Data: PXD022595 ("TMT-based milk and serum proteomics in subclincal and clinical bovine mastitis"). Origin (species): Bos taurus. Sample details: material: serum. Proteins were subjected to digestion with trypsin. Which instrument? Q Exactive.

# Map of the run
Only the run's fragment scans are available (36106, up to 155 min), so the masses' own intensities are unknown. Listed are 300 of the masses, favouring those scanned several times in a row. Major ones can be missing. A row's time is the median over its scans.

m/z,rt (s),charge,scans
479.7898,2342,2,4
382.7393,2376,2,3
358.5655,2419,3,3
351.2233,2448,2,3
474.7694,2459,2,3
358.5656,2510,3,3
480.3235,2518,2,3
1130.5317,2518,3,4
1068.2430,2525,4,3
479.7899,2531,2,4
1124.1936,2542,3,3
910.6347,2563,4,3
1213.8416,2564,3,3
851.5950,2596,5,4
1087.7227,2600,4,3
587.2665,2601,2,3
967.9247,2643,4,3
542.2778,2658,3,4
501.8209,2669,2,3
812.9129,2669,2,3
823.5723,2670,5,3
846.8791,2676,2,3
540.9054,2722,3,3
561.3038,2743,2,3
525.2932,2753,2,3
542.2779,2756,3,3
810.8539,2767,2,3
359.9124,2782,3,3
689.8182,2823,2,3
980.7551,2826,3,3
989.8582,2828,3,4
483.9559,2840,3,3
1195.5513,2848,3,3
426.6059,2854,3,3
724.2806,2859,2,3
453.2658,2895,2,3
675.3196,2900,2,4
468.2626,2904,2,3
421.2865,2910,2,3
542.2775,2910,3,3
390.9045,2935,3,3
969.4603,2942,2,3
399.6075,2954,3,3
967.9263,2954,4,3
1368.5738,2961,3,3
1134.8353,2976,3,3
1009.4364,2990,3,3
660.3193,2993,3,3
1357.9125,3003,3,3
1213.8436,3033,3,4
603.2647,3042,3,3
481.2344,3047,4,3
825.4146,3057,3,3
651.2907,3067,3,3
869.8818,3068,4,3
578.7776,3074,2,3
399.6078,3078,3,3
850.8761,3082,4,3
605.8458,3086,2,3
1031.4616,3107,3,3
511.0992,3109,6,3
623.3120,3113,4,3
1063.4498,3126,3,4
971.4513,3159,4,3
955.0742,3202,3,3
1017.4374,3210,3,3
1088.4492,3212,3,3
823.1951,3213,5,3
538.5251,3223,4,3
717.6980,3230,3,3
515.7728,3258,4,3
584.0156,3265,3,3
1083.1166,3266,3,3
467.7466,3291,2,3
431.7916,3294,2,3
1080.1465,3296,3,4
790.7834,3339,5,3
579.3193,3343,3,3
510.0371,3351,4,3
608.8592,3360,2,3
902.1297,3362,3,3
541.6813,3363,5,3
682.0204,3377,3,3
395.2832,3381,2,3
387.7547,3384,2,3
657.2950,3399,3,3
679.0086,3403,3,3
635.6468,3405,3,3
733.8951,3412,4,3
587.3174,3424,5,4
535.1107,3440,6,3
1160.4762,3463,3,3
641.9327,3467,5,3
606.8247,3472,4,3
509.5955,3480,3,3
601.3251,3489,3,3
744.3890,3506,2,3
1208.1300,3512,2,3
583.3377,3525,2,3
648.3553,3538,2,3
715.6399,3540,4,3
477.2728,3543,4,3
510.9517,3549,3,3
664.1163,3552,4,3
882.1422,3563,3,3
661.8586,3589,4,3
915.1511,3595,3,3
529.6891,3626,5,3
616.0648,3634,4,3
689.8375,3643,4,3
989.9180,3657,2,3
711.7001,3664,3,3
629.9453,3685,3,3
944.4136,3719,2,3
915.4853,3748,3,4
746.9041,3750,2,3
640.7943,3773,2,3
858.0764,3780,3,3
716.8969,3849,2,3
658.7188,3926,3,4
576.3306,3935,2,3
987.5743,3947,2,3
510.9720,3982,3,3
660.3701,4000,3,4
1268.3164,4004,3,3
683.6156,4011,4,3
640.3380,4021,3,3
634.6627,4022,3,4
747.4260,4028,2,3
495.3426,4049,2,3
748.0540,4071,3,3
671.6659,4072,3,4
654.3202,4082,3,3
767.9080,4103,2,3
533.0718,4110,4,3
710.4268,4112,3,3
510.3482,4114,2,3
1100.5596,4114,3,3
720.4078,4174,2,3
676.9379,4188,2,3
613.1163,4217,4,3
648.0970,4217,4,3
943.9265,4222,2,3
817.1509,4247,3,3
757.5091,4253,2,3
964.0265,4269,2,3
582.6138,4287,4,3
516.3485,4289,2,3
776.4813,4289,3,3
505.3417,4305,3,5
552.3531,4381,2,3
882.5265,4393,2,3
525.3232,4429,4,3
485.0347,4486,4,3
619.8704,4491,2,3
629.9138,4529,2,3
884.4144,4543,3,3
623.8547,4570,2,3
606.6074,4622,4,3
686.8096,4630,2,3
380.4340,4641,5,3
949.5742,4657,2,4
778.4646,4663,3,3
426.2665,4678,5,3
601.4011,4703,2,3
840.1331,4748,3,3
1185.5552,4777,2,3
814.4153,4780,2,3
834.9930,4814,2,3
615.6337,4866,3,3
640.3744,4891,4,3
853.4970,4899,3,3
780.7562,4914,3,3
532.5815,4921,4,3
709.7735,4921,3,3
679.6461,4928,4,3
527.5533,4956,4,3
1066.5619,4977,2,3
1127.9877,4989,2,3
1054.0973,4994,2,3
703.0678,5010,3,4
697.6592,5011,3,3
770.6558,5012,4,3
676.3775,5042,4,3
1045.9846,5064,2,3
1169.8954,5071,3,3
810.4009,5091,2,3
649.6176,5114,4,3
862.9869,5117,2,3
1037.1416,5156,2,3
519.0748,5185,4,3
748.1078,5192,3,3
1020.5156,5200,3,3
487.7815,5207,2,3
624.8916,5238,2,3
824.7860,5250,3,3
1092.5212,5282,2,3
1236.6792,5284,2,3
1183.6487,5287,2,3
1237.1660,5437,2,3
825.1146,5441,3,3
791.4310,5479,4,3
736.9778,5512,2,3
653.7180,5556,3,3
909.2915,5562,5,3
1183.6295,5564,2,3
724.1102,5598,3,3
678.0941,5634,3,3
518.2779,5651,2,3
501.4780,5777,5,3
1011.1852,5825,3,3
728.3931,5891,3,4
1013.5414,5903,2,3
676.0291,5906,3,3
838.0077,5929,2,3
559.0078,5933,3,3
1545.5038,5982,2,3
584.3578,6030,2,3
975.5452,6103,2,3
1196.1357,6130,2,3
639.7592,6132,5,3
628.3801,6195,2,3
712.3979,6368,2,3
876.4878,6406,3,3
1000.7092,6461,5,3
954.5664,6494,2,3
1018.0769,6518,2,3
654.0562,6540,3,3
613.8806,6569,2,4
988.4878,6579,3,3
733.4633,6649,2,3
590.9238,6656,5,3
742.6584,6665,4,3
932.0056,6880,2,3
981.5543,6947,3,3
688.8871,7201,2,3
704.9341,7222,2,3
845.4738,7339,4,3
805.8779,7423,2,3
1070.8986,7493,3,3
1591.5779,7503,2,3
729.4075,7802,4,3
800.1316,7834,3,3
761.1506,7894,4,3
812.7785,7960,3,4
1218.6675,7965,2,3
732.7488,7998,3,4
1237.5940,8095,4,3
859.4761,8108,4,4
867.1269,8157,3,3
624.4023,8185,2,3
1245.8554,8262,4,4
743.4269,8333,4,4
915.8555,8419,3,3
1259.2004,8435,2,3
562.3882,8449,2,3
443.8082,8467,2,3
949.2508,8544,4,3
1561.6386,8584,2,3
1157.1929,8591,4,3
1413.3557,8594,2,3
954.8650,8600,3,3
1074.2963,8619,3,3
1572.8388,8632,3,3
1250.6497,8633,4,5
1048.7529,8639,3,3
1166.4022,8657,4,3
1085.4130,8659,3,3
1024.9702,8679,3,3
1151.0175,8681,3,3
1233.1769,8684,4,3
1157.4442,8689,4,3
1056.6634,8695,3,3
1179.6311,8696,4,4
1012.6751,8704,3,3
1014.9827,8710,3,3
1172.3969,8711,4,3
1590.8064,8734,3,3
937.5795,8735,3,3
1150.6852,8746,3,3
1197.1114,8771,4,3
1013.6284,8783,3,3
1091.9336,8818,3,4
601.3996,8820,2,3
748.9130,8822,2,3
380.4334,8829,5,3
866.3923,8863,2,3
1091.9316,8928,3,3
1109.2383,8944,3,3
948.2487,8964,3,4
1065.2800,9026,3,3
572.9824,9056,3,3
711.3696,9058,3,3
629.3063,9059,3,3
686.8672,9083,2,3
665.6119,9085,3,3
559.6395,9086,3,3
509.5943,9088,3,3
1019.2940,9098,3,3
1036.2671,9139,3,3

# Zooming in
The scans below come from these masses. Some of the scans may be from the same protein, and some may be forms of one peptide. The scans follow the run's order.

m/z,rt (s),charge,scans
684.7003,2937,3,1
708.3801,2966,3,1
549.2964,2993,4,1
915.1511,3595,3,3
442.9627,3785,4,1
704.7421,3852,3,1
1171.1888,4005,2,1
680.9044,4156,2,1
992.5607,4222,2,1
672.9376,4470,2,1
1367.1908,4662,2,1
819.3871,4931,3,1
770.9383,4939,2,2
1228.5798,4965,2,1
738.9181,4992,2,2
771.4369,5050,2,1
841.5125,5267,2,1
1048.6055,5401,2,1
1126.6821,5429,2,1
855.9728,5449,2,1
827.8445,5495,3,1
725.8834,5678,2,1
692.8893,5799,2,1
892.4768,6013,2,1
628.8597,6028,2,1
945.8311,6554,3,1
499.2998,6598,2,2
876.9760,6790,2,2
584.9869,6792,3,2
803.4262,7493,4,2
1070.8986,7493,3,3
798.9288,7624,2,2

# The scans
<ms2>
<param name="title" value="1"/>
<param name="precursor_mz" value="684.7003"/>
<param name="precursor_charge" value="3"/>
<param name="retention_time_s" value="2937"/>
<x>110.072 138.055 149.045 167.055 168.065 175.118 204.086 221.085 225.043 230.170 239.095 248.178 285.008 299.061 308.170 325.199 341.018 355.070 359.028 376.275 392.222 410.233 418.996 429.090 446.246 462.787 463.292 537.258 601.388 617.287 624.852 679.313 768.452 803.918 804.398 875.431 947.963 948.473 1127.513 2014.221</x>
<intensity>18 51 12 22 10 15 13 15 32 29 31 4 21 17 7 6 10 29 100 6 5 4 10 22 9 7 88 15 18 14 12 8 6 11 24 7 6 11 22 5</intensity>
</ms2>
Top hit: [TMT6plex]-TDTAADAHDPARPGAK[TMT6plex]
Confidence: 85%
Close rivals: something unlisted 15%
Protein: Alpha-2-macroglobulin (A2M, Q7SIH1)
What each peak is:
- 110.072: immonium H
- 230.170: whole tag
- 325.199: internal PAR
- 376.275: y1
- 446.246: b2
- 463.292: y7++
- 601.388: y4
- 624.852: y10++
- 803.918: y14++
- 804.398: b6
- 875.431: b7
- 1127.513: b9

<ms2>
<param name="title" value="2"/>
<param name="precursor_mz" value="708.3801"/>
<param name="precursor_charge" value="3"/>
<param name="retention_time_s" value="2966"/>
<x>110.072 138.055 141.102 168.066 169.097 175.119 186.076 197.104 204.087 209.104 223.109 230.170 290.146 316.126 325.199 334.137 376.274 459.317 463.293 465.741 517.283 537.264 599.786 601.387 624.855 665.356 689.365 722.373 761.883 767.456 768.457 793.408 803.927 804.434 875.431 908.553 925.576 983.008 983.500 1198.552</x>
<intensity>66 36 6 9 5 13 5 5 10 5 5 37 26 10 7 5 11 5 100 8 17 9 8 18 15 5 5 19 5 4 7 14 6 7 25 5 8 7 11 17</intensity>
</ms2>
Compared with scan 1, the neutral mass is about 71.04 Da heavier. The peaks in common include that scan's y1, y4, y7++, y10++ and y14++. Shifted by that mass: scan 1's b2 to 517.283 (b3 here), b6 to 875.431 (b7 here), b9 to 1198.552 (b10 here).
Top hit: [TMT6plex]-ATDTAADAHDPARPGAK[TMT6plex]
Confidence: 85%
Close rivals: something unlisted 15%
Protein: Alpha-2-macroglobulin (A2M, Q7SIH1)
What each peak is:
- 110.072: immonium H
- 141.102: internal PA-CO
- 169.097: internal PA
- 209.104: internal AH
- 230.170: whole tag
- 325.199: internal PAR
- 376.274: y1
- 463.293: y7++
- 517.283: b3
- 599.786: b10++
- 601.387: y4
- 624.855: y10++
- 689.365: b5
- 761.883: b13++
- 803.927: y14++
- 804.434: y14++ isotope
- 875.431: b7
- 908.553: y7-NH3
- 925.576: y7
- 1198.552: b10

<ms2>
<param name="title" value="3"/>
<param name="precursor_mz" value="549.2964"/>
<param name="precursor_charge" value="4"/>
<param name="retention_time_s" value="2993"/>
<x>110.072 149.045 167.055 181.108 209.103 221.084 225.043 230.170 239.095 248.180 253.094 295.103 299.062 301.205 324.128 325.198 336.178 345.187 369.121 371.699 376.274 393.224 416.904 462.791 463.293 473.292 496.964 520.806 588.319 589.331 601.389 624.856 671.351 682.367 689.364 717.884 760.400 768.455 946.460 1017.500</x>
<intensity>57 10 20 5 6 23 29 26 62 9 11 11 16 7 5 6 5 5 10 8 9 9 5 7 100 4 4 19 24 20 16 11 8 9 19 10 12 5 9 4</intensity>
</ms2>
Against scan 2, the neutral mass is about 71.04 Da heavier. Recurring here: scan 2's y1, y4, y7++ and y10++. Shifted by that mass: that scan's b3 to 588.319 (b4 here), b5 to 760.400 (b6 here), b7 to 946.460 (b8 here).
Top hit: [TMT6plex]-AATDTAADAHDPARPGAK[TMT6plex]
Confidence: 99%
Protein: Alpha-2-macroglobulin (A2M, Q7SIH1)
What each peak is:
- 110.072: immonium H
- 181.108: internal AH-CO
- 209.103: internal AH
- 230.170: whole tag
- 253.094: internal HD
- 301.205: b1
- 324.128: internal DAH
- 325.198: internal PAR
- 376.274: y1
- 393.224: y9+++
- 416.904: y10+++
- 463.293: y7++
- 473.292: b3
- 520.806: y8++
- 588.319: b4
- 589.331: y9++
- 601.389: y4
- 624.856: y10++
- 671.351: b5-H2O
- 682.367: y11++
- 689.364: b5
- 717.884: y12++
- 760.400: b6
- 946.460: b8
- 1017.500: b9

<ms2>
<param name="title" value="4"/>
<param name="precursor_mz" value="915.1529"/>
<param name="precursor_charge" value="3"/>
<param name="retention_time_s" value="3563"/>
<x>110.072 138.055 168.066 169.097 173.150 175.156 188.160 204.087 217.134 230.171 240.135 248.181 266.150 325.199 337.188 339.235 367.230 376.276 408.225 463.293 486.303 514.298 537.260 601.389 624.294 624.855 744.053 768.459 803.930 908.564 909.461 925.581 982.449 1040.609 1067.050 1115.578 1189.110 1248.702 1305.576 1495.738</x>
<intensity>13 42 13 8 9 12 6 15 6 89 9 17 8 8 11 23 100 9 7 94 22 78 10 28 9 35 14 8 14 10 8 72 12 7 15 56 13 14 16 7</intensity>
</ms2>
Against scan 3, this peptide measures about 549.28 Da heavier. Shared peaks include scan 3's y1, y4, y7++ and y10++. Shifted by that mass: that scan's b8 to 1495.738 (b13 here).
Top hit: [TMT6plex]-HFPPAAATDTAADAHDPARPGAK[TMT6plex]
Confidence: 90%
Protein: Alpha-2-macroglobulin (A2M, Q7SIH1)
What each peak is:
- 110.072: immonium H
- 169.097: internal PA
- 230.171: whole tag
- 240.135: internal PAA
- 266.150: internal PPA
- 325.199: internal PAR
- 337.188: internal PPAA
- 339.235: a1
- 367.230: b1
- 376.276: y1
- 408.225: internal PPAAA
- 463.293: y7++
- 486.303: a2
- 514.298: b2
- 601.389: y4
- 624.855: y10++
- 744.053: y21+++
- 803.930: y14++
- 925.581: y7
- 1040.609: y8
- 1067.050: y20++
- 1115.578: y21++
- 1189.110: y22++
- 1248.702: y10
- 1495.738: b13

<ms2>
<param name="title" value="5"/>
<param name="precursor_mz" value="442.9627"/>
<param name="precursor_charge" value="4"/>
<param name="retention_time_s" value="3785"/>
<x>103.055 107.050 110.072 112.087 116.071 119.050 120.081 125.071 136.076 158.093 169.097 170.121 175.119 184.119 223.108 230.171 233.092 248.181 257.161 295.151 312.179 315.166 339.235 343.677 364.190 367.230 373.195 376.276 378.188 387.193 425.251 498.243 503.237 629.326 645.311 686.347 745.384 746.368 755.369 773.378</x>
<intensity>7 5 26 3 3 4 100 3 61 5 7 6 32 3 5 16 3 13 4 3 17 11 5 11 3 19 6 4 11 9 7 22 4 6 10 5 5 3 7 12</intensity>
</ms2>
Top hit: [TMT6plex]-HFDGSYSTFGEHR
Confidence: 99%
Protein: Alpha-2-macroglobulin (A2M, Q7SIH1)
What each peak is:
- 110.072: immonium H
- 112.087: immonium R-NH3
- 120.081: immonium F
- 136.076: immonium Y
- 158.093: y1-NH3
- 175.119: y1
- 184.119: b1++
- 230.171: whole tag
- 295.151: y2-NH3
- 312.179: y2
- 315.166: b3++
- 339.235: a1
- 343.677: b4++
- 367.230: b1
- 378.188: b5-H2O++
- 387.193: b5++
- 498.243: y4
- 503.237: b7-H2O++
- 629.326: b3
- 645.311: y5
- 686.347: b4
- 745.384: a5
- 755.369: b5-H2O
- 773.378: b5

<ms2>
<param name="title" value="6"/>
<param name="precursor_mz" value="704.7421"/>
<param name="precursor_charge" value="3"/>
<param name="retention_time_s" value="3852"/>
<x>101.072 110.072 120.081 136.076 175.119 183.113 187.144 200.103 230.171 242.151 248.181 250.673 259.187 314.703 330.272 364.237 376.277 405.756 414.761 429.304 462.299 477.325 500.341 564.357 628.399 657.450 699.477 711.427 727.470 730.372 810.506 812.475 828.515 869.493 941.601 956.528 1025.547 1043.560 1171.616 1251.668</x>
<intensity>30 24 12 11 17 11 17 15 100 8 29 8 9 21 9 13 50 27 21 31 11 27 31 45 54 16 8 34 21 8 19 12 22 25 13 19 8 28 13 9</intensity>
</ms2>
Top hit: K[TMT6plex]AAQVTIQSSGTFSTK[TMT6plex]
Confidence: 90%
Close rivals: [TMT6plex]-KAAQVTIQSSGTFSTK[TMT6plex] 5%
Protein: Alpha-2-macroglobulin (A2M, Q7SIH1)
What each peak is, assuming the first:
- 101.072: immonium Q
- 120.081: immonium F
- 200.103: internal AQ
- 230.171: whole tag
- 242.151: internal IQ
- 250.673: b3++
- 314.703: b4++
- 330.272: a1
- 364.237: b5++
- 376.277: y1
- 405.756: b6-H2O++
- 414.761: b6++
- 429.304: b2
- 462.299: b7-H2O++
- 477.325: y2
- 500.341: b3
- 564.357: y3
- 628.399: b4
- 699.477: a5
- 711.427: y4
- 727.470: b5
- 810.506: b6-H2O
- 812.475: y5
- 828.515: b6
- 869.493: y6
- 941.601: b7
- 956.528: y7
- 1025.547: y8-H2O
- 1043.560: y8
- 1171.616: y9

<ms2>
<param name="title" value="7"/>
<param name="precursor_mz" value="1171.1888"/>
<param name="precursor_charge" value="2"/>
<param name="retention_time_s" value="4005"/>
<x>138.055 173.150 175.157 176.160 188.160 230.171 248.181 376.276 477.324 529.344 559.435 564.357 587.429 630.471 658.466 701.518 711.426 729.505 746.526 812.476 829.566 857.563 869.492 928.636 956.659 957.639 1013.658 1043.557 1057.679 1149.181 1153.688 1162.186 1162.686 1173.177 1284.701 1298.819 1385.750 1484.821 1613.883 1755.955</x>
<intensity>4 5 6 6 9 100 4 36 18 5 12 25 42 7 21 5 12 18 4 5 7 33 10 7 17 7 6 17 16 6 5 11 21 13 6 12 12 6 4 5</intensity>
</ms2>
Relative to scan 6, this peptide measures about 229.16 Da heavier. The peaks in common include scan 6's y1, y2, y3, y4, y5, y6 and y8. Shifted by that mass: scan 6's b2 to 658.466, b3 to 729.505, b4 to 857.563, b6 to 1057.679.
Top hit: [TMT6plex]-K[TMT6plex]AAQVTIQSSGTFSTK[TMT6plex]
Confidence: 99%
Protein: Alpha-2-macroglobulin (A2M, Q7SIH1)
What each peak is:
- 230.171: whole tag
- 376.276: y1
- 477.324: y2
- 559.435: a1
- 564.357: y3
- 587.429: b1
- 630.471: a2
- 658.466: b2
- 711.426: y4
- 729.505: b3
- 812.476: y5
- 829.566: a4
- 857.563: b4
- 869.492: y6
- 1043.557: y8
- 1057.679: b6
- 1162.186: p-H2O++
- 1162.686: p-NH3++
- 1284.701: y10
- 1298.819: b8
- 1385.750: y11
- 1484.821: y12

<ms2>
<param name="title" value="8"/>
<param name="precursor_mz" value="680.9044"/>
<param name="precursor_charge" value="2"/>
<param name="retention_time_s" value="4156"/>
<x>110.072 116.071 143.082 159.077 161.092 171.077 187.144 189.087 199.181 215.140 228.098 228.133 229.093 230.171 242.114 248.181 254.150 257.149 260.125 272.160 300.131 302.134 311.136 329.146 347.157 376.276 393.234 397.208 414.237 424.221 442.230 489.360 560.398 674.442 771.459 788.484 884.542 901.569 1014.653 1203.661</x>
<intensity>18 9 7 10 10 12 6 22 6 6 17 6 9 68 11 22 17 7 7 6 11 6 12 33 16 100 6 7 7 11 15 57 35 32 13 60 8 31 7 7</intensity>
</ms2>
Top hit: STGTLLNNAIK[TMT6plex]
Confidence: 99%
Protein: Alpha-2-macroglobulin (A2M, Q7SIH1)
What each peak is:
- 159.077: internal TG
- 161.092: a2
- 171.077: b2-H2O
- 187.144: internal TL-CO
- 189.087: b2
- 215.140: internal TL
- 228.098: b3-H2O
- 228.133: internal LN
- 229.093: internal NN
- 230.171: whole tag
- 242.114: internal TGT-H2O
- 254.150: internal GTL-H2O
- 260.125: internal TGT
- 272.160: internal GTL
- 300.131: internal NNA
- 329.146: b4-H2O
- 347.157: b4
- 376.276: y1
- 442.230: b5-H2O
- 489.360: y2
- 560.398: y3
- 674.442: y4
- 771.459: y5-NH3
- 788.484: y5
- 884.542: y6-NH3
- 901.569: y6
- 1014.653: y7

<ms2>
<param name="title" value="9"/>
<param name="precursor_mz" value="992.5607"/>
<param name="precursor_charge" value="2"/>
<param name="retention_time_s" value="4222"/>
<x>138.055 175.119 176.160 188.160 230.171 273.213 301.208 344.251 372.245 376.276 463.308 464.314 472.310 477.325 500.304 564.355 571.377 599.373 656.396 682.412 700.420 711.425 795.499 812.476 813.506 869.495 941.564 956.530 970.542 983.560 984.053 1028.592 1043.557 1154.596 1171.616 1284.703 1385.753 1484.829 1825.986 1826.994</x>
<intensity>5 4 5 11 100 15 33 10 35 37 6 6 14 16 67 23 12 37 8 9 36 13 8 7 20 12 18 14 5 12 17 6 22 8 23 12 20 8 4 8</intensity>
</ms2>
Against scan 6, the neutral mass is about 128.10 Da lighter. The peaks in common include scan 6's y2, y3, y4, y5, y6, y7, y8 and y9. Moved by the same mass: that scan's b2 to 301.208 (b1 here), b3 to 372.245 (b2 here), b4 to 500.304 (b3 here), b5 to 599.373 (b4 here), b6 to 700.420 (b5 here).
Top hit: [TMT6plex]-AAQVTIQSSGTFSTK[TMT6plex]
Confidence: 99%
Protein: Alpha-2-macroglobulin (A2M, Q7SIH1)
What each peak is:
- 230.171: whole tag
- 273.213: a1
- 301.208: b1
- 344.251: a2
- 372.245: b2
- 376.276: y1
- 472.310: a3
- 477.325: y2
- 500.304: b3
- 564.355: y3
- 571.377: a4
- 599.373: b4
- 682.412: b5-H2O
- 700.420: b5
- 711.425: y4
- 795.499: b6-H2O
- 812.476: y5
- 813.506: b6
- 869.495: y6
- 941.564: b7
- 956.530: y7
- 983.560: p-H2O++
- 984.053: p-NH3++
- 1028.592: b8
- 1043.557: y8
- 1154.596: y9-NH3
- 1171.616: y9
- 1284.703: y10
- 1385.753: y11
- 1484.829: y12

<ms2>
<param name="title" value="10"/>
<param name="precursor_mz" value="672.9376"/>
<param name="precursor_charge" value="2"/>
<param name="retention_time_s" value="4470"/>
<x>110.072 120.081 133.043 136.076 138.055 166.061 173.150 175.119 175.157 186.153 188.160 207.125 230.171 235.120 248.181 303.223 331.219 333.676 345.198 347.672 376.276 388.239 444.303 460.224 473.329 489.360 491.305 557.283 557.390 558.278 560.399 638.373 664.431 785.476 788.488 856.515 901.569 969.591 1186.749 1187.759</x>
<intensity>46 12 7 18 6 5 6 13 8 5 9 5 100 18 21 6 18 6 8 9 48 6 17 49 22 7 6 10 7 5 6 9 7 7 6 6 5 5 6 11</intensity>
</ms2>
Relative to scan 8, this peptide measures about 15.93 Da lighter. The peaks in common include scan 8's y1, y2, y3, y5 and y6. Moved by the same mass: that scan's b4 to 331.219 (b1 here).
Top hit: [TMT6plex]-TLLNNAIK[TMT6plex]
Confidence: 99%
Protein: Alpha-2-macroglobulin (A2M, Q7SIH1)
What each peak is:
- 230.171: whole tag
- 303.223: a1
- 331.219: b1
- 376.276: y1
- 444.303: b2
- 489.360: y2
- 557.390: b3
- 560.399: y3
- 785.476: b5
- 788.488: y5
- 856.515: b6
- 901.569: y6
- 969.591: b7

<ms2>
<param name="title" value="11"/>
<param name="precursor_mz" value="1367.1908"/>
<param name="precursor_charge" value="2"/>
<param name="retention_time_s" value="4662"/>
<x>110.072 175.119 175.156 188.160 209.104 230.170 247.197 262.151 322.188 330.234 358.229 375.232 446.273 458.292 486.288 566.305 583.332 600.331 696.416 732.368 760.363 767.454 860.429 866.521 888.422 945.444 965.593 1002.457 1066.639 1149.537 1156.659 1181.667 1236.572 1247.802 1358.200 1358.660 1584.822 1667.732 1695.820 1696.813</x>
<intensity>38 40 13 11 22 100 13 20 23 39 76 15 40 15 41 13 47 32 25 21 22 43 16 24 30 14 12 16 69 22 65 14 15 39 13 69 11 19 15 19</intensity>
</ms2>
Top hit: [TMT6plex]-QQNC[Carbamidomethyl]QGGFSSTQDTVVALHALSR
Confidence: 99%
Protein: Alpha-2-macroglobulin (A2M, Q7SIH1)
What each peak is:
- 110.072: immonium H
- 175.119: y1
- 209.104: internal HA
- 230.170: whole tag
- 262.151: y2
- 322.188: internal ALH
- 330.234: a1
- 358.229: b1
- 375.232: y3
- 446.273: y4
- 458.292: a2
- 486.288: b2
- 566.305: y5-NH3
- 583.332: y5
- 600.331: b3
- 696.416: y6
- 732.368: a4
- 760.363: b4
- 767.454: y7
- 860.429: a5
- 866.521: y8
- 888.422: b5
- 945.444: b6
- 965.593: y9
- 1002.457: b7
- 1066.639: y10
- 1149.537: b8
- 1181.667: y11
- 1236.572: b9
- 1358.660: p-NH3++
- 1667.732: b13

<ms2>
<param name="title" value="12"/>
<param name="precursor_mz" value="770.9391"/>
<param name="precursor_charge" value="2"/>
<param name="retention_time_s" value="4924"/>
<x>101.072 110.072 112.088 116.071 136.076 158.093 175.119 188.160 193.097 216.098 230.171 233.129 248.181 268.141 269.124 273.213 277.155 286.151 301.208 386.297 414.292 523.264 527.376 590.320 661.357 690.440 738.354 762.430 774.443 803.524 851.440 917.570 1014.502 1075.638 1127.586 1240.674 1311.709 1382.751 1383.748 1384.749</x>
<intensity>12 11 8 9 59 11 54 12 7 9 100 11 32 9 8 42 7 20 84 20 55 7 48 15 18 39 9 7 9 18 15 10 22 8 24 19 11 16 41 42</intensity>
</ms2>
Top hit: [TMT6plex]-AILYLNTGYQR
Confidence: 99%
Protein: Alpha-2-macroglobulin (A2M, Q7SIH1)
What each peak is:
- 101.072: immonium Q
- 112.088: immonium R-NH3
- 136.076: immonium Y
- 158.093: y1-NH3
- 175.119: y1
- 216.098: internal NT
- 230.171: whole tag
- 273.213: a1
- 277.155: internal LY
- 286.151: y2-NH3
- 301.208: b1
- 386.297: a2
- 414.292: b2
- 523.264: y4
- 527.376: b3
- 690.440: b4
- 738.354: y6
- 762.430: p-NH3++
- 803.524: b5
- 851.440: y7
- 917.570: b6
- 1014.502: y8
- 1075.638: b8
- 1127.586: y9
- 1240.674: y10

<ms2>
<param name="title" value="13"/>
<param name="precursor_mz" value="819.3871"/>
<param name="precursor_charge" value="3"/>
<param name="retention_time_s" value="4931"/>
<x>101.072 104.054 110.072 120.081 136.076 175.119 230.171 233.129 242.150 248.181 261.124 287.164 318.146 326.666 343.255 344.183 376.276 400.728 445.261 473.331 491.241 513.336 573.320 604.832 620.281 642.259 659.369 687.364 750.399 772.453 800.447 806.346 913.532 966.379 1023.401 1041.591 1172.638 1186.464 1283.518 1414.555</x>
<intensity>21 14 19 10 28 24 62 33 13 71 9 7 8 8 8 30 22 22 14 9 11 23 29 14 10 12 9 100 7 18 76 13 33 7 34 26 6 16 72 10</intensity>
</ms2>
Top hit: [TMT6plex]-NTQNLLQMPYGC[Carbamidomethyl]GEQ[Deamidated]NMAR picked at isotope +1
Confidence: 85%
Close rivals: [TMT6plex]-NTQNLLQMPYGC[Carbamidomethyl]GEQN[Deamidated]MAR picked at isotope +1 5%
Protein: Alpha-2-macroglobulin (A2M, Q7SIH1)
What each peak is, assuming the first:
- 101.072: immonium Q
- 104.054: immonium M
- 136.076: immonium Y
- 175.119: y1
- 230.171: whole tag
- 233.129: internal PY-CO
- 242.150: internal LQ
- 261.124: internal PY
- 318.146: internal PYG
- 445.261: b2
- 491.241: y4
- 573.320: b3
- 620.281: y5
- 642.259: y11++
- 659.369: a4
- 687.364: b4
- 772.453: a5
- 800.447: b5
- 806.346: y7
- 913.532: b6
- 966.379: y8
- 1023.401: y9
- 1041.591: b7
- 1172.638: b8
- 1186.464: y10
- 1283.518: y11
- 1414.555: y12

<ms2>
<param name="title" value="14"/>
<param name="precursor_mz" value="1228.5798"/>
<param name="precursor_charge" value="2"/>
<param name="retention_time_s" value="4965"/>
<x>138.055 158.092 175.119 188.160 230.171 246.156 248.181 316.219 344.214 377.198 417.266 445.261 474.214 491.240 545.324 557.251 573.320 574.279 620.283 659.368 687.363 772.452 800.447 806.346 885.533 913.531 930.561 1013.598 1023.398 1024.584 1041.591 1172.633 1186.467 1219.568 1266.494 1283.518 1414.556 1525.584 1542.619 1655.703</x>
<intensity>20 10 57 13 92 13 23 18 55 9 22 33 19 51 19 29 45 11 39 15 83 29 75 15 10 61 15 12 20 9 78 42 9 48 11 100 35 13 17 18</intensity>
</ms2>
Top hit: [TMT6plex]-NTQNLLQMPYGC[Carbamidomethyl]GEQ[Deamidated]NMAR picked at isotope +1
Confidence: 90%
Protein: Alpha-2-macroglobulin (A2M, Q7SIH1)
What each peak is:
- 158.092: y1-NH3
- 175.119: y1
- 230.171: whole tag
- 246.156: y2
- 316.219: a1
- 344.214: b1
- 377.198: y3
- 417.266: a2
- 445.261: b2
- 474.214: y4-NH3
- 491.240: y4
- 545.324: a3
- 573.320: b3
- 620.283: y5
- 659.368: a4
- 687.363: b4
- 772.452: a5
- 800.447: b5
- 806.346: y7
- 885.533: a6
- 913.531: b6
- 1013.598: a7
- 1023.398: y9
- 1041.591: b7
- 1172.633: b8
- 1186.467: y10
- 1219.568: p-NH3++
- 1266.494: y11-NH3
- 1283.518: y11
- 1414.556: y12
- 1525.584: y13-NH3
- 1542.619: y13
- 1655.703: y14

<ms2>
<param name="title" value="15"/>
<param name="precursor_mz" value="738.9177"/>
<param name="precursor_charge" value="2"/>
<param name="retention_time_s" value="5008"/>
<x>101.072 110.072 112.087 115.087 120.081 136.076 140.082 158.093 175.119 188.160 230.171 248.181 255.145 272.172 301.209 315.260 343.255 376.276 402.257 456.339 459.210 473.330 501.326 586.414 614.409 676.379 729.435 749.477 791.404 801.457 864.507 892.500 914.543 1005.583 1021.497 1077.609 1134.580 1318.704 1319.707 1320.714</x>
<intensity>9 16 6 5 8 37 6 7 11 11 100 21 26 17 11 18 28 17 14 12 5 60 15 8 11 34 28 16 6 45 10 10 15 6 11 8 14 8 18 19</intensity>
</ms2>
Top hit: [TMT6plex]-LLTEDIYQPR
Confidence: 99%
Protein: Alpha-2-macroglobulin (A2M, Q7SIH1)
What each peak is:
- 101.072: immonium Q
- 112.087: immonium R-NH3
- 136.076: immonium Y
- 158.093: y1-NH3
- 175.119: y1
- 230.171: whole tag
- 255.145: y2-NH3
- 272.172: y2
- 315.260: a1
- 343.255: b1
- 456.339: b2
- 459.210: internal LTED
- 676.379: y5
- 791.404: y6
- 801.457: b5
- 914.543: b6
- 1021.497: y8
- 1077.609: b7
- 1134.580: y9

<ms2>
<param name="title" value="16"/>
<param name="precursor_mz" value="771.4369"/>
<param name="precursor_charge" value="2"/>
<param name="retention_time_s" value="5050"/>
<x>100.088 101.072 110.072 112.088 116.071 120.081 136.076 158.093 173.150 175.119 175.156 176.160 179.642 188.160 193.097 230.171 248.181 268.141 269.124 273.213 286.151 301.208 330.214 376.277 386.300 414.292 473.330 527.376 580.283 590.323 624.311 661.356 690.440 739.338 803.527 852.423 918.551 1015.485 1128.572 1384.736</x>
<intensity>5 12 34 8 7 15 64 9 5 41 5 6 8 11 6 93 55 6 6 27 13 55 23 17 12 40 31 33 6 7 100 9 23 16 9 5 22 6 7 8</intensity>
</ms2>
Relative to scan 12, the neutral mass is about 1.00 Da heavier. The peaks in common include scan 12's b1, b2, b3, b4, b5 and y1. Shifted by that mass: scan 12's b6 to 918.551, y6 to 739.338, y7 to 852.423, y8 to 1015.485, y9 to 1128.572.
Top hit: [TMT6plex]-AILYLN[Deamidated]TGYQR
Confidence: 99%
Protein: Alpha-2-macroglobulin (A2M, Q7SIH1)
What each peak is:
- 101.072: immonium Q
- 112.088: immonium R-NH3
- 136.076: immonium Y
- 158.093: y1-NH3
- 175.119: y1
- 230.171: whole tag
- 273.213: a1
- 286.151: y2-NH3
- 301.208: b1
- 386.300: a2
- 414.292: b2
- 527.376: b3
- 624.311: y5
- 690.440: b4
- 739.338: y6
- 803.527: b5
- 852.423: y7
- 918.551: b6
- 1015.485: y8
- 1128.572: y9

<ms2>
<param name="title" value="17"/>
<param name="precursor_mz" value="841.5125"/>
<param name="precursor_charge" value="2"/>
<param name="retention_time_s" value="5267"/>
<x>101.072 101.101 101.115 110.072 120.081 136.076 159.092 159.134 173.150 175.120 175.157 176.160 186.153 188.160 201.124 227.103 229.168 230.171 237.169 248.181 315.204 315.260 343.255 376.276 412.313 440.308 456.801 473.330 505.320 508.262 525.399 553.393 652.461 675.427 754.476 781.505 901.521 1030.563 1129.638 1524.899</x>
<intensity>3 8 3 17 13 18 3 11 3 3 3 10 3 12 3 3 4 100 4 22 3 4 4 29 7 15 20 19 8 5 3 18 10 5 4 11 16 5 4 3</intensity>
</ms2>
Top hit: [TMT6plex]-PLLVEPEGLEK[TMT6plex]
Confidence: 99%
Protein: Alpha-2-macroglobulin (A2M, Q7SIH1)
What each peak is:
- 230.171: whole tag
- 376.276: y1
- 412.313: a2
- 440.308: b2
- 505.320: y2
- 525.399: a3
- 553.393: b3
- 652.461: b4
- 675.427: y4
- 781.505: b5
- 901.521: y6
- 1030.563: y7
- 1129.638: y8

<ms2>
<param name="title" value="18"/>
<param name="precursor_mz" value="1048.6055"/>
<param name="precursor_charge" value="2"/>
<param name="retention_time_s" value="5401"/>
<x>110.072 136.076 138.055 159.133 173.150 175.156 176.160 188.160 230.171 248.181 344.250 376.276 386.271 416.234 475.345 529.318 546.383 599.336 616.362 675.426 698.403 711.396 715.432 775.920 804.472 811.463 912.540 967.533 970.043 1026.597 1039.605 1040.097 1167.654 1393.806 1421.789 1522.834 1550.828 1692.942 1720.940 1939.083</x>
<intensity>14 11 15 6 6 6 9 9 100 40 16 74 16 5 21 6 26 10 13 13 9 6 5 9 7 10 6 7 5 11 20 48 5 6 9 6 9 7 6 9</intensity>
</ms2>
Top hit: [TMT6plex]-RTEVLTSLYEEAVK[TMT6plex]
Confidence: 99%
Protein: Alpha-2-macroglobulin (A2M, Q7SIH1)
What each peak is:
- 136.076: immonium Y
- 230.171: whole tag
- 376.276: y1
- 386.271: b1
- 475.345: y2
- 546.383: y3
- 599.336: b3-NH3
- 616.362: b3
- 675.426: y4
- 698.403: b4-NH3
- 711.396: b10++
- 715.432: b4
- 775.920: b11++
- 804.472: y5
- 912.540: b6-NH3
- 967.533: y6
- 1039.605: p-H2O++
- 1040.097: p-NH3++
- 1167.654: y8
- 1421.789: b10
- 1522.834: a11
- 1550.828: b11
- 1692.942: y13-H2O
- 1720.940: b13

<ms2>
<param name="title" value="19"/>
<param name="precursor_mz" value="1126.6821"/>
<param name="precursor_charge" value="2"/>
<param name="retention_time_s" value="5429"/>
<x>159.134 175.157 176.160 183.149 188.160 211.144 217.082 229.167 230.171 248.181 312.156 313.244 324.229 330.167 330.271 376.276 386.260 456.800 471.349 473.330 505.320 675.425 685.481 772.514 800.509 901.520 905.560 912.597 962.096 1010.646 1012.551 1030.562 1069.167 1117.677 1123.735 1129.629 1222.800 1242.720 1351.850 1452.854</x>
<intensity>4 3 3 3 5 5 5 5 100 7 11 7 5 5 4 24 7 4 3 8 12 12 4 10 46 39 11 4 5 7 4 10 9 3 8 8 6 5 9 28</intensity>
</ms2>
Against scan 17, the neutral mass is about 570.34 Da heavier. The peaks in common include scan 17's y1, y2, y4, y6, y7 and y8. Shifted by that mass: scan 17's b2 to 1010.646 (b7 here), b3 to 1123.735 (b8 here), b4 to 1222.800 (b9 here), b5 to 1351.850 (b10 here).
Top hit: DTIIK[TMT6plex]PLLVEPEGLEK[TMT6plex]
Confidence: 99%
Protein: Alpha-2-macroglobulin (A2M, Q7SIH1)
What each peak is:
- 183.149: internal PL-CO
- 211.144: internal PL
- 217.082: b2
- 230.171: whole tag
- 312.156: b3-H2O
- 324.229: internal PLL
- 330.167: b3
- 376.276: y1
- 471.349: internal IK[TMT6plex]
- 505.320: y2
- 675.425: y4
- 685.481: internal TIIK[TMT6plex]
- 772.514: a5
- 800.509: b5
- 901.520: y6
- 905.560: y12++
- 962.096: y13++
- 1010.646: b7
- 1012.551: y7-H2O
- 1030.562: y7
- 1069.167: y15++
- 1117.677: p-H2O++
- 1123.735: b8
- 1129.629: y8
- 1222.800: b9
- 1242.720: y9
- 1351.850: b10
- 1452.854: y11

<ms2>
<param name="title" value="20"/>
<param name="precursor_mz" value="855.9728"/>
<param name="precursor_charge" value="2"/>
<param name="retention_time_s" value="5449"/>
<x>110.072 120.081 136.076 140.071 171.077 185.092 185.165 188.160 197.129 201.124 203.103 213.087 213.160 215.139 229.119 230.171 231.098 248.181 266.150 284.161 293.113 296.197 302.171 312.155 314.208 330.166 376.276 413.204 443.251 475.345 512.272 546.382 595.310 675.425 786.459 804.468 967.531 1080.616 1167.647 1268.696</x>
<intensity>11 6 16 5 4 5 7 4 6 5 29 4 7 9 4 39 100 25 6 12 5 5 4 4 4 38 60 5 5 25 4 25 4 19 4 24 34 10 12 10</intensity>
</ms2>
Against scan 18, this peptide measures about 385.27 Da lighter. The peaks in common include that scan's y1, y2, y3, y4, y5, y6 and y8. Moved by the same mass: that scan's b3 to 231.098 (b2 here), b4 to 330.166 (b3 here).
Top hit: TEVLTSLYEEAVK[TMT6plex]
Confidence: 99%
Protein: Alpha-2-macroglobulin (A2M, Q7SIH1)
What each peak is:
- 136.076: immonium Y
- 185.165: internal VL-CO
- 197.129: internal LT-H2O
- 201.124: internal SL
- 203.103: a2
- 213.087: b2-H2O
- 213.160: internal VL
- 215.139: internal LT
- 229.119: internal EV
- 230.171: whole tag
- 231.098: b2
- 293.113: internal YE
- 296.197: internal VLT-H2O
- 302.171: a3
- 312.155: b3-H2O
- 314.208: internal VLT
- 330.166: b3
- 376.276: y1
- 443.251: b4
- 475.345: y2
- 546.382: y3
- 675.425: y4
- 786.459: y5-H2O
- 804.468: y5
- 967.531: y6
- 1080.616: y7
- 1167.647: y8
- 1268.696: y9

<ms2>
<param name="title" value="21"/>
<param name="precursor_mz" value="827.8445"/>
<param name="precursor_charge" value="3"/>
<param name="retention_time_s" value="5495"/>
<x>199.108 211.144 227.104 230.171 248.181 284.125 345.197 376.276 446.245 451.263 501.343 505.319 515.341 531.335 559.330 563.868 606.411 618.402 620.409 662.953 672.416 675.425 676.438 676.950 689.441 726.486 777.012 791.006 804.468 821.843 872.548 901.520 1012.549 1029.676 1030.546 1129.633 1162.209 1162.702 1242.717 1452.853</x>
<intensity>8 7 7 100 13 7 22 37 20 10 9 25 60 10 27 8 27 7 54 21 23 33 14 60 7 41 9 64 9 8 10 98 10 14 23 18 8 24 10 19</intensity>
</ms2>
Relative to scan 19, the neutral mass is about 229.16 Da heavier. Recurring here: that scan's y1, y2, y4, y6, y8, y9 and y11. Moved by the same mass: that scan's b2 to 446.245, b3 to 559.330, b5 to 1029.676.
Top hit: [TMT6plex]-DTIIK[TMT6plex]PLLVEPEGLEK[TMT6plex]
Confidence: 99%
Protein: Alpha-2-macroglobulin (A2M, Q7SIH1)
What each peak is:
- 199.108: internal EP-CO
- 211.144: internal PL
- 227.104: internal EP
- 230.171: whole tag
- 284.125: internal PEG
- 345.197: b1
- 376.276: y1
- 446.245: b2
- 451.263: y6++
- 505.319: y2
- 515.341: b5++
- 531.335: a3
- 559.330: b3
- 563.868: b6++
- 618.402: y3
- 620.409: b7++
- 672.416: b4
- 675.425: y4
- 676.950: b8++
- 726.486: b9++
- 791.006: b10++
- 804.468: y5
- 821.843: p-H2O+++
- 901.520: y6
- 1012.549: y7-H2O
- 1029.676: b5
- 1129.633: y8
- 1242.717: y9
- 1452.853: y11

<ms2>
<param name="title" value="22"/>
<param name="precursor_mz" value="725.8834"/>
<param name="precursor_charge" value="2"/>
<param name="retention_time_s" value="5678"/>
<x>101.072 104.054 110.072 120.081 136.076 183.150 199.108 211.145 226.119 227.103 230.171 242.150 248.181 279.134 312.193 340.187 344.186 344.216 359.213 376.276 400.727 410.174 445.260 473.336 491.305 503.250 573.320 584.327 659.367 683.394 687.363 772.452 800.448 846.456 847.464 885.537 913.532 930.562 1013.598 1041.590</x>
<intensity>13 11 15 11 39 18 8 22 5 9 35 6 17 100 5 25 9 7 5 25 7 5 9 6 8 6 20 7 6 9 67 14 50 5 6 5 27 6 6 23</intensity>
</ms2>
Top hit: [TMT6plex]-NTQNLLQMPY
Confidence: 99%
Protein: Alpha-2-macroglobulin (A2M, Q7SIH1)
What each peak is:
- 101.072: immonium Q
- 104.054: immonium M
- 136.076: immonium Y
- 230.171: whole tag
- 242.150: internal LQ
- 279.134: y2
- 344.216: b1
- 410.174: y3
- 445.260: b2
- 573.320: b3
- 659.367: a4
- 687.363: b4
- 772.452: a5
- 800.448: b5
- 885.537: a6
- 913.532: b6
- 1013.598: a7
- 1041.590: b7

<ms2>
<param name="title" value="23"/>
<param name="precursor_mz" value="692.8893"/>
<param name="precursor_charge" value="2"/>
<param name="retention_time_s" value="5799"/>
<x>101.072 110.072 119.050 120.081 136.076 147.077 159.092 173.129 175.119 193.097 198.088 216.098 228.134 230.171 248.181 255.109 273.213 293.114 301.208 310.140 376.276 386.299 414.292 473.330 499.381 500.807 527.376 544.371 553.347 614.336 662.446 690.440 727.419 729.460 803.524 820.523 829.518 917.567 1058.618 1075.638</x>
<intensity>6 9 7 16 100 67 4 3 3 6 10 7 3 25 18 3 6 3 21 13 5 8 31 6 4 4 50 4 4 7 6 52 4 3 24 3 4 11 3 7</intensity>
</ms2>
Relative to scan 12, this peptide measures about 156.10 Da lighter. The peaks in common include scan 12's b1, b2, b3, b4, b5, b6 and b8.
Top hit: [TMT6plex]-AILYLNTGYQ
Confidence: 99%
Protein: Alpha-2-macroglobulin (A2M, Q7SIH1)
What each peak is:
- 101.072: immonium Q
- 136.076: immonium Y
- 147.077: y1
- 198.088: internal NT-H2O
- 216.098: internal NT
- 228.134: internal LN
- 230.171: whole tag
- 273.213: a1
- 293.114: y2-NH3
- 301.208: b1
- 310.140: y2
- 386.299: a2
- 414.292: b2
- 499.381: a3
- 527.376: b3
- 662.446: a4
- 690.440: b4
- 803.524: b5
- 917.567: b6
- 1058.618: b8-NH3
- 1075.638: b8

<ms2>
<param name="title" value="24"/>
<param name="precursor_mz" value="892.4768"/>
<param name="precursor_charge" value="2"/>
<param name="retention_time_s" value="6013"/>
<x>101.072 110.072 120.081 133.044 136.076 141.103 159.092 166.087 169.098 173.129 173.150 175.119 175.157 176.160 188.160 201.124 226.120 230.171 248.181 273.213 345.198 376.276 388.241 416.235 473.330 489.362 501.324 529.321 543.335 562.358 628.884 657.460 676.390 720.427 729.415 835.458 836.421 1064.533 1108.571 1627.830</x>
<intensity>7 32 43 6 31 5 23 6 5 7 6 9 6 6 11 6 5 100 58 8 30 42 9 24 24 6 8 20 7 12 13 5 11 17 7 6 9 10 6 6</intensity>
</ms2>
Top hit: [TMT6plex]-N[Deamidated]ALFC[Carbamidomethyl]LDSAWK[TMT6plex]
Confidence: 99%
Protein: Alpha-2-macroglobulin (A2M, Q7SIH1)
What each peak is:
- 120.081: immonium F
- 133.044: immonium C(cam)
- 159.092: immonium W
- 230.171: whole tag
- 345.198: b1
- 376.276: y1
- 388.241: a2
- 416.235: b2
- 501.324: a3
- 529.321: b3
- 562.358: y2
- 676.390: b4
- 720.427: y4
- 835.458: y5
- 836.421: b5
- 1064.533: b7
- 1108.571: y7

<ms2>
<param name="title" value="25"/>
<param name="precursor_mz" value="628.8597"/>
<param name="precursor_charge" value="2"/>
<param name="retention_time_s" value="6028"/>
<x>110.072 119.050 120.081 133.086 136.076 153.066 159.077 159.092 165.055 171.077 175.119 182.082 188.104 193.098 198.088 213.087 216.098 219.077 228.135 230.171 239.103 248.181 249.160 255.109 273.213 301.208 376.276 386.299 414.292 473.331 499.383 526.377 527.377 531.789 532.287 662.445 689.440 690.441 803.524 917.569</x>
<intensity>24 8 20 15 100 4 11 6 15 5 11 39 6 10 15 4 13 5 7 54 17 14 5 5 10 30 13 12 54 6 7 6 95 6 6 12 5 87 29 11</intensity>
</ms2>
Compared with scan 23, this peptide measures about 128.06 Da lighter. Recurring here: scan 23's b1, b2, b3, b4, b5 and b6. Moved by the same mass: that scan's y2 to 182.082 (y1 here).
Top hit: [TMT6plex]-AILYLNTGY
Confidence: 99%
Protein: Alpha-2-macroglobulin (A2M, Q7SIH1)
What each peak is:
- 136.076: immonium Y
- 159.077: internal TG
- 182.082: y1
- 188.104: internal NT-CO
- 198.088: internal NT-H2O
- 216.098: internal NT
- 228.135: internal LN
- 230.171: whole tag
- 239.103: y2
- 273.213: a1
- 301.208: b1
- 386.299: a2
- 414.292: b2
- 499.383: a3
- 527.377: b3
- 662.445: a4
- 690.441: b4
- 803.524: b5
- 917.569: b6

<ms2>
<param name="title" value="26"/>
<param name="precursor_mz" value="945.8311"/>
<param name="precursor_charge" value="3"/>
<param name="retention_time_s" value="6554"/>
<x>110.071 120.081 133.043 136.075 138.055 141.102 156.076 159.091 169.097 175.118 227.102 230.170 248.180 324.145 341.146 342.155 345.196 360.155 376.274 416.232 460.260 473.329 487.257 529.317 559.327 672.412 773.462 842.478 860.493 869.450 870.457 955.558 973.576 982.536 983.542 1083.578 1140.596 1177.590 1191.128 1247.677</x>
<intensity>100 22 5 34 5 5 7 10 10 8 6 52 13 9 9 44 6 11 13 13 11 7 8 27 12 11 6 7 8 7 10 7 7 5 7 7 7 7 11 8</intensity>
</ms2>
Top hit: [TMT6plex]-TEVLTSLYEEAVK[TMT6plex]EDNTIHW
Confidence: 99%
Protein: Alpha-2-macroglobulin (A2M, Q7SIH1)
What each peak is:
- 110.071: immonium H
- 136.075: immonium Y
- 159.091: immonium W
- 230.170: whole tag
- 324.145: y2-H2O
- 342.155: y2
- 460.260: b2
- 559.327: b3
- 672.412: b4
- 773.462: b5
- 842.478: b6-H2O
- 860.493: b6
- 955.558: b7-H2O
- 973.576: b7
- 1083.578: b15++
- 1140.596: b16++
- 1191.128: b17++
- 1247.677: b18++

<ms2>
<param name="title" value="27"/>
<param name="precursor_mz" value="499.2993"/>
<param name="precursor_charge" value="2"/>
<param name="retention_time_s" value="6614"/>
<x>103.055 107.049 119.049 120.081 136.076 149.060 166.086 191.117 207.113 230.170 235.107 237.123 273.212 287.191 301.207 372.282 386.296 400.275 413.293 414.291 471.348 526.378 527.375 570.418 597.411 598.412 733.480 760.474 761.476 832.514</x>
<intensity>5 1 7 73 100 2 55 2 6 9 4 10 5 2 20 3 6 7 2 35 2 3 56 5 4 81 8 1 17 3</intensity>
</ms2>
Top hit: [TMT6plex]-ALLAYAF
Confidence: 99%
Protein: Alpha-2-macroglobulin (A2M, Q7SIH1)
What each peak is:
- 120.081: immonium F
- 136.076: immonium Y
- 166.086: y1
- 207.113: internal AY-CO
- 230.170: whole tag
- 235.107: internal AY
- 237.123: y2
- 273.212: a1
- 301.207: b1
- 386.296: a2
- 414.291: b2
- 527.375: b3
- 570.418: a4
- 598.412: b4
- 733.480: a5
- 761.476: b5
- 832.514: b6

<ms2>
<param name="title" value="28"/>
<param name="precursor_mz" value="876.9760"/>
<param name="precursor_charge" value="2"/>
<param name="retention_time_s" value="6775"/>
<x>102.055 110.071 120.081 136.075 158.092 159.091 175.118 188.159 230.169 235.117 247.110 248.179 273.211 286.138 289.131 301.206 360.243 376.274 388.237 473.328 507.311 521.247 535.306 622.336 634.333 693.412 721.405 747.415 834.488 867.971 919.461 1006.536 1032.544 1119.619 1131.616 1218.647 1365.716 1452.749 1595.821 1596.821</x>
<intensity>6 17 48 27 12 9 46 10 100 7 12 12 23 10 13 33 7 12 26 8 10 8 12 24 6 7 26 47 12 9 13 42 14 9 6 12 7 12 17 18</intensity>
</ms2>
Top hit: [TMT6plex]-ASFSVLGDILGSAMR
Confidence: 90%
Protein: Alpha-2-macroglobulin (A2M, Q7SIH1)
What each peak is:
- 120.081: immonium F
- 158.092: y1-NH3
- 175.118: y1
- 230.169: whole tag
- 273.211: a1
- 286.138: internal LGD
- 289.131: y2-NH3
- 301.206: b1
- 360.243: a2
- 388.237: b2
- 507.311: a3
- 521.247: y5
- 535.306: b3
- 622.336: b4
- 634.333: y6
- 693.412: a5
- 721.405: b5
- 747.415: y7
- 834.488: b6
- 867.971: p-H2O++
- 919.461: y9
- 1006.536: b8
- 1032.544: y10
- 1119.619: b9
- 1131.616: y11
- 1218.647: y12
- 1365.716: y13
- 1452.749: y14

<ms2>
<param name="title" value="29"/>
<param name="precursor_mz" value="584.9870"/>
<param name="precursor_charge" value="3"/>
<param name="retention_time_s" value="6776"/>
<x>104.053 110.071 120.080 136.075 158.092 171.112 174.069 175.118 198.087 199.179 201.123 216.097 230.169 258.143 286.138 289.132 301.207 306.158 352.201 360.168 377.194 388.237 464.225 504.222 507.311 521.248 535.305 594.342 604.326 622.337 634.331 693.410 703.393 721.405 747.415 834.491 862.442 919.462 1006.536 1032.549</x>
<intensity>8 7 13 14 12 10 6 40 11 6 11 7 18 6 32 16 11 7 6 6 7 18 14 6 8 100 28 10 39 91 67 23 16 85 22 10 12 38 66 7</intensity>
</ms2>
Same neutral mass as scan 28, in a different charge state and at about the same time. Recurring here: scan 28's b6, b8, y1, y5, y6, y7, y9 and y10.
Top hit: [TMT6plex]-ASFSVLGDILGSAMR
Confidence: 99%
Protein: Alpha-2-macroglobulin (A2M, Q7SIH1)
What each peak is:
- 104.053: immonium M
- 120.080: immonium F
- 158.092: y1-NH3
- 171.112: internal LG
- 175.118: y1
- 198.087: internal GSA-H2O
- 216.097: internal GSA
- 230.169: whole tag
- 258.143: internal LGS
- 286.138: internal LGD
- 289.132: y2-NH3
- 301.207: b1
- 306.158: y2
- 360.168: y3-NH3
- 377.194: y3
- 388.237: b2
- 464.225: y4
- 504.222: y5-NH3
- 507.311: a3
- 521.248: y5
- 535.305: b3
- 594.342: a4
- 604.326: b4-H2O
- 622.337: b4
- 634.331: y6
- 693.410: a5
- 703.393: b5-H2O
- 721.405: b5
- 747.415: y7
- 834.491: b6
- 862.442: y8
- 919.462: y9
- 1006.536: b8
- 1032.549: y10

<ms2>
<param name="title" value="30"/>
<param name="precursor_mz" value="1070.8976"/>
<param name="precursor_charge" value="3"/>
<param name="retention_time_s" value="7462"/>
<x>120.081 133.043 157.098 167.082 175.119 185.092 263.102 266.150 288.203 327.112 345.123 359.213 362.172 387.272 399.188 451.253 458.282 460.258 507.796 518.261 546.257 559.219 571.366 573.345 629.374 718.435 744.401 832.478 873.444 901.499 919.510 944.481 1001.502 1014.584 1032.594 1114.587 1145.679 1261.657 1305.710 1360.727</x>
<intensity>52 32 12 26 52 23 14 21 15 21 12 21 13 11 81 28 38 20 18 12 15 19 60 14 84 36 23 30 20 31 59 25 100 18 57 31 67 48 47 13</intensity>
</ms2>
Top hit: [TMT6plex]-EVIFNSLLC[Carbamidomethyl]PSVDFVFLGAEDGGQVLR
Confidence: 99%
Protein: Alpha-2-macroglobulin (A2M, Q7SIH1)
What each peak is:
- 120.081: immonium F
- 133.043: immonium C(cam)
- 157.098: internal PS-CO
- 167.082: internal PS-H2O
- 175.119: y1
- 185.092: internal PS
- 263.102: internal DF
- 288.203: y2
- 327.112: internal C[Carbamidomethyl]PS-H2O
- 345.123: internal C[Carbamidomethyl]PS
- 359.213: b1
- 362.172: internal VDF
- 387.272: y3
- 399.188: internal PSVD
- 458.282: b2
- 546.257: internal PSVDF
- 571.366: b3
- 629.374: y6
- 718.435: b4
- 744.401: y7
- 832.478: b5
- 873.444: y8
- 901.499: b6-H2O
- 919.510: b6
- 944.481: y9
- 1001.502: y10
- 1014.584: b7-H2O
- 1032.594: b7
- 1114.587: y11
- 1145.679: b8
- 1261.657: y12
- 1305.710: b9
- 1360.727: y13

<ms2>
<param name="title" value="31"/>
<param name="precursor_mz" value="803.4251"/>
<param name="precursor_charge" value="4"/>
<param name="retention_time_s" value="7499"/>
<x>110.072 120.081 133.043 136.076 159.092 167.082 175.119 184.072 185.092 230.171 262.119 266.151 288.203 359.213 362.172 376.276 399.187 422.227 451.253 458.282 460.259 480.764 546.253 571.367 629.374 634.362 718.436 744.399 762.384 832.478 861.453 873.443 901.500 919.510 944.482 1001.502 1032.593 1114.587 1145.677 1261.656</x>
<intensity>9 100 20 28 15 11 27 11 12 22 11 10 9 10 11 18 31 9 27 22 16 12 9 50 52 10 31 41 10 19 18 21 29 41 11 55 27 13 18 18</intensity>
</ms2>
The same neutral mass as scan 30, at another charge. Recurring here: scan 30's y2, y6, y7, y8, y9, y10, y11 and y12.
Top hit: [TMT6plex]-EVIFNSLLC[Carbamidomethyl]PSVDFVFLGAEDGGQVLR
Confidence: 99%
Protein: Alpha-2-macroglobulin (A2M, Q7SIH1)
What each peak is:
- 120.081: immonium F
- 133.043: immonium C(cam)
- 167.082: internal PS-H2O
- 175.119: y1
- 185.092: internal PS
- 230.171: whole tag
- 262.119: internal FN
- 288.203: y2
- 359.213: b1
- 362.172: internal VDF
- 399.187: internal PSVD
- 458.282: b2
- 546.253: internal PSVDF
- 571.367: b3
- 629.374: y6
- 718.436: b4
- 744.399: y7
- 832.478: b5
- 861.453: y16++
- 873.443: y8
- 901.500: b6-H2O
- 919.510: b6
- 944.482: y9
- 1001.502: y10
- 1032.593: b7
- 1114.587: y11
- 1145.677: b8
- 1261.656: y12

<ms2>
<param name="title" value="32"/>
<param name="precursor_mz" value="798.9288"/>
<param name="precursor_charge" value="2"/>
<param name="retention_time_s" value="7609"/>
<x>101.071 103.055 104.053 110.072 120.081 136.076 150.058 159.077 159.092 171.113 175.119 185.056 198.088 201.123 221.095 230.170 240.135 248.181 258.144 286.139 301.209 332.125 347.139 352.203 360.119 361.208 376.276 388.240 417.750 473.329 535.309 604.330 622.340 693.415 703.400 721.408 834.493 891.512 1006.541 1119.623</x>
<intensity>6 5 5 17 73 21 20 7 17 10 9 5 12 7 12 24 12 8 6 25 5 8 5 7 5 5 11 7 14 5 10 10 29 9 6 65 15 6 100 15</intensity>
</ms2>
Against scan 28, this peptide measures about 156.09 Da lighter. The peaks in common include scan 28's b1, b2, b3, b4, b5, b6, b8 and b9.
Top hit: [TMT6plex]-ASFSVLGDILGSAM
Confidence: 99%
Protein: Alpha-2-macroglobulin (A2M, Q7SIH1)
What each peak is:
- 104.053: immonium M
- 120.081: immonium F
- 150.058: y1
- 159.077: internal SA
- 171.113: internal LG
- 221.095: y2
- 230.170: whole tag
- 240.135: internal LGS-H2O
- 258.144: internal LGS
- 286.139: internal LGD
- 301.209: b1
- 347.139: y4-H2O
- 388.240: b2
- 535.309: b3
- 604.330: b4-H2O
- 622.340: b4
- 693.415: a5
- 703.400: b5-H2O
- 721.408: b5
- 834.493: b6
- 891.512: b7
- 1006.541: b8
- 1119.623: b9

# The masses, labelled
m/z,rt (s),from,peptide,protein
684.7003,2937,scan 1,[TMT6plex]-TDTAADAHDPARPGAK[TMT6plex],A2M
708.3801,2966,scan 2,[TMT6plex]-ATDTAADAHDPARPGAK[TMT6plex],A2M
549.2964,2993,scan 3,[TMT6plex]-AATDTAADAHDPARPGAK[TMT6plex],A2M
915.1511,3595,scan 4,[TMT6plex]-HFPPAAATDTAADAHDPARPGAK[TMT6plex],A2M
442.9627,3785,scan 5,[TMT6plex]-HFDGSYSTFGEHR,A2M
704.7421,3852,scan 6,K[TMT6plex]AAQVTIQSSGTFSTK[TMT6plex] (site uncertain),A2M
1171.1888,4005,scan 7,[TMT6plex]-K[TMT6plex]AAQVTIQSSGTFSTK[TMT6plex],A2M
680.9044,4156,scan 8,STGTLLNNAIK[TMT6plex],A2M
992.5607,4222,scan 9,[TMT6plex]-AAQVTIQSSGTFSTK[TMT6plex],A2M
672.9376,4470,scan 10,[TMT6plex]-TLLNNAIK[TMT6plex],A2M
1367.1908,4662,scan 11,[TMT6plex]-QQNC[Carbamidomethyl]QGGFSSTQDTVVALHALSR,A2M
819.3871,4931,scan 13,[TMT6plex]-NTQNLLQMPYGC[Carbamidomethyl]GEQ[Deamidated]NMAR picked at isotope +1,A2M
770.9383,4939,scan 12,[TMT6plex]-AILYLNTGYQR,A2M
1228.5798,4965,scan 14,[TMT6plex]-NTQNLLQMPYGC[Carbamidomethyl]GEQ[Deamidated]NMAR picked at isotope +1,A2M
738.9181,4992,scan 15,[TMT6plex]-LLTEDIYQPR,A2M
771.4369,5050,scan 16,[TMT6plex]-AILYLN[Deamidated]TGYQR,A2M
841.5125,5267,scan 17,[TMT6plex]-PLLVEPEGLEK[TMT6plex],A2M
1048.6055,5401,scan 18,[TMT6plex]-RTEVLTSLYEEAVK[TMT6plex],A2M
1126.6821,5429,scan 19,DTIIK[TMT6plex]PLLVEPEGLEK[TMT6plex],A2M
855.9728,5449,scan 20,TEVLTSLYEEAVK[TMT6plex],A2M
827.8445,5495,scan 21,[TMT6plex]-DTIIK[TMT6plex]PLLVEPEGLEK[TMT6plex],A2M
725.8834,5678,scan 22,[TMT6plex]-NTQNLLQMPY,A2M
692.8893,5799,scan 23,[TMT6plex]-AILYLNTGYQ,A2M
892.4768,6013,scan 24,[TMT6plex]-N[Deamidated]ALFC[Carbamidomethyl]LDSAWK[TMT6plex],A2M
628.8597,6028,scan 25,[TMT6plex]-AILYLNTGY,A2M
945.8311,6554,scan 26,[TMT6plex]-TEVLTSLYEEAVK[TMT6plex]EDNTIHW,A2M
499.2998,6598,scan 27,[TMT6plex]-ALLAYAF,A2M
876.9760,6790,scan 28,[TMT6plex]-ASFSVLGDILGSAMR,A2M
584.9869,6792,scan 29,[TMT6plex]-ASFSVLGDILGSAMR,A2M
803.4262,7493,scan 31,[TMT6plex]-EVIFNSLLC[Carbamidomethyl]PSVDFVFLGAEDGGQVLR,A2M
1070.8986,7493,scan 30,[TMT6plex]-EVIFNSLLC[Carbamidomethyl]PSVDFVFLGAEDGGQVLR,A2M
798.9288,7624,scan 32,[TMT6plex]-ASFSVLGDILGSAM,A2M

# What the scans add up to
- Scans 1, 2, 3, 4, 5, 6, 7, 8, 9, 10, 11, 12, 13, 14, 15, 16, 17, 18, 19, 20, 21, 22, 23, 24, 25, 26, 27, 28, 29, 30, 31 and 32: 26 peptides of Alpha-2-macroglobulin (A2M, Q7SIH1). These scans cover residues 898-963, 983-1016, 1041-1051, 1057-1069, 1119-1129, 1160-1170, 1185-1191, 1200-1220, 1228-1237, 1278-1300 and 1311-1326 of its 1510 residues.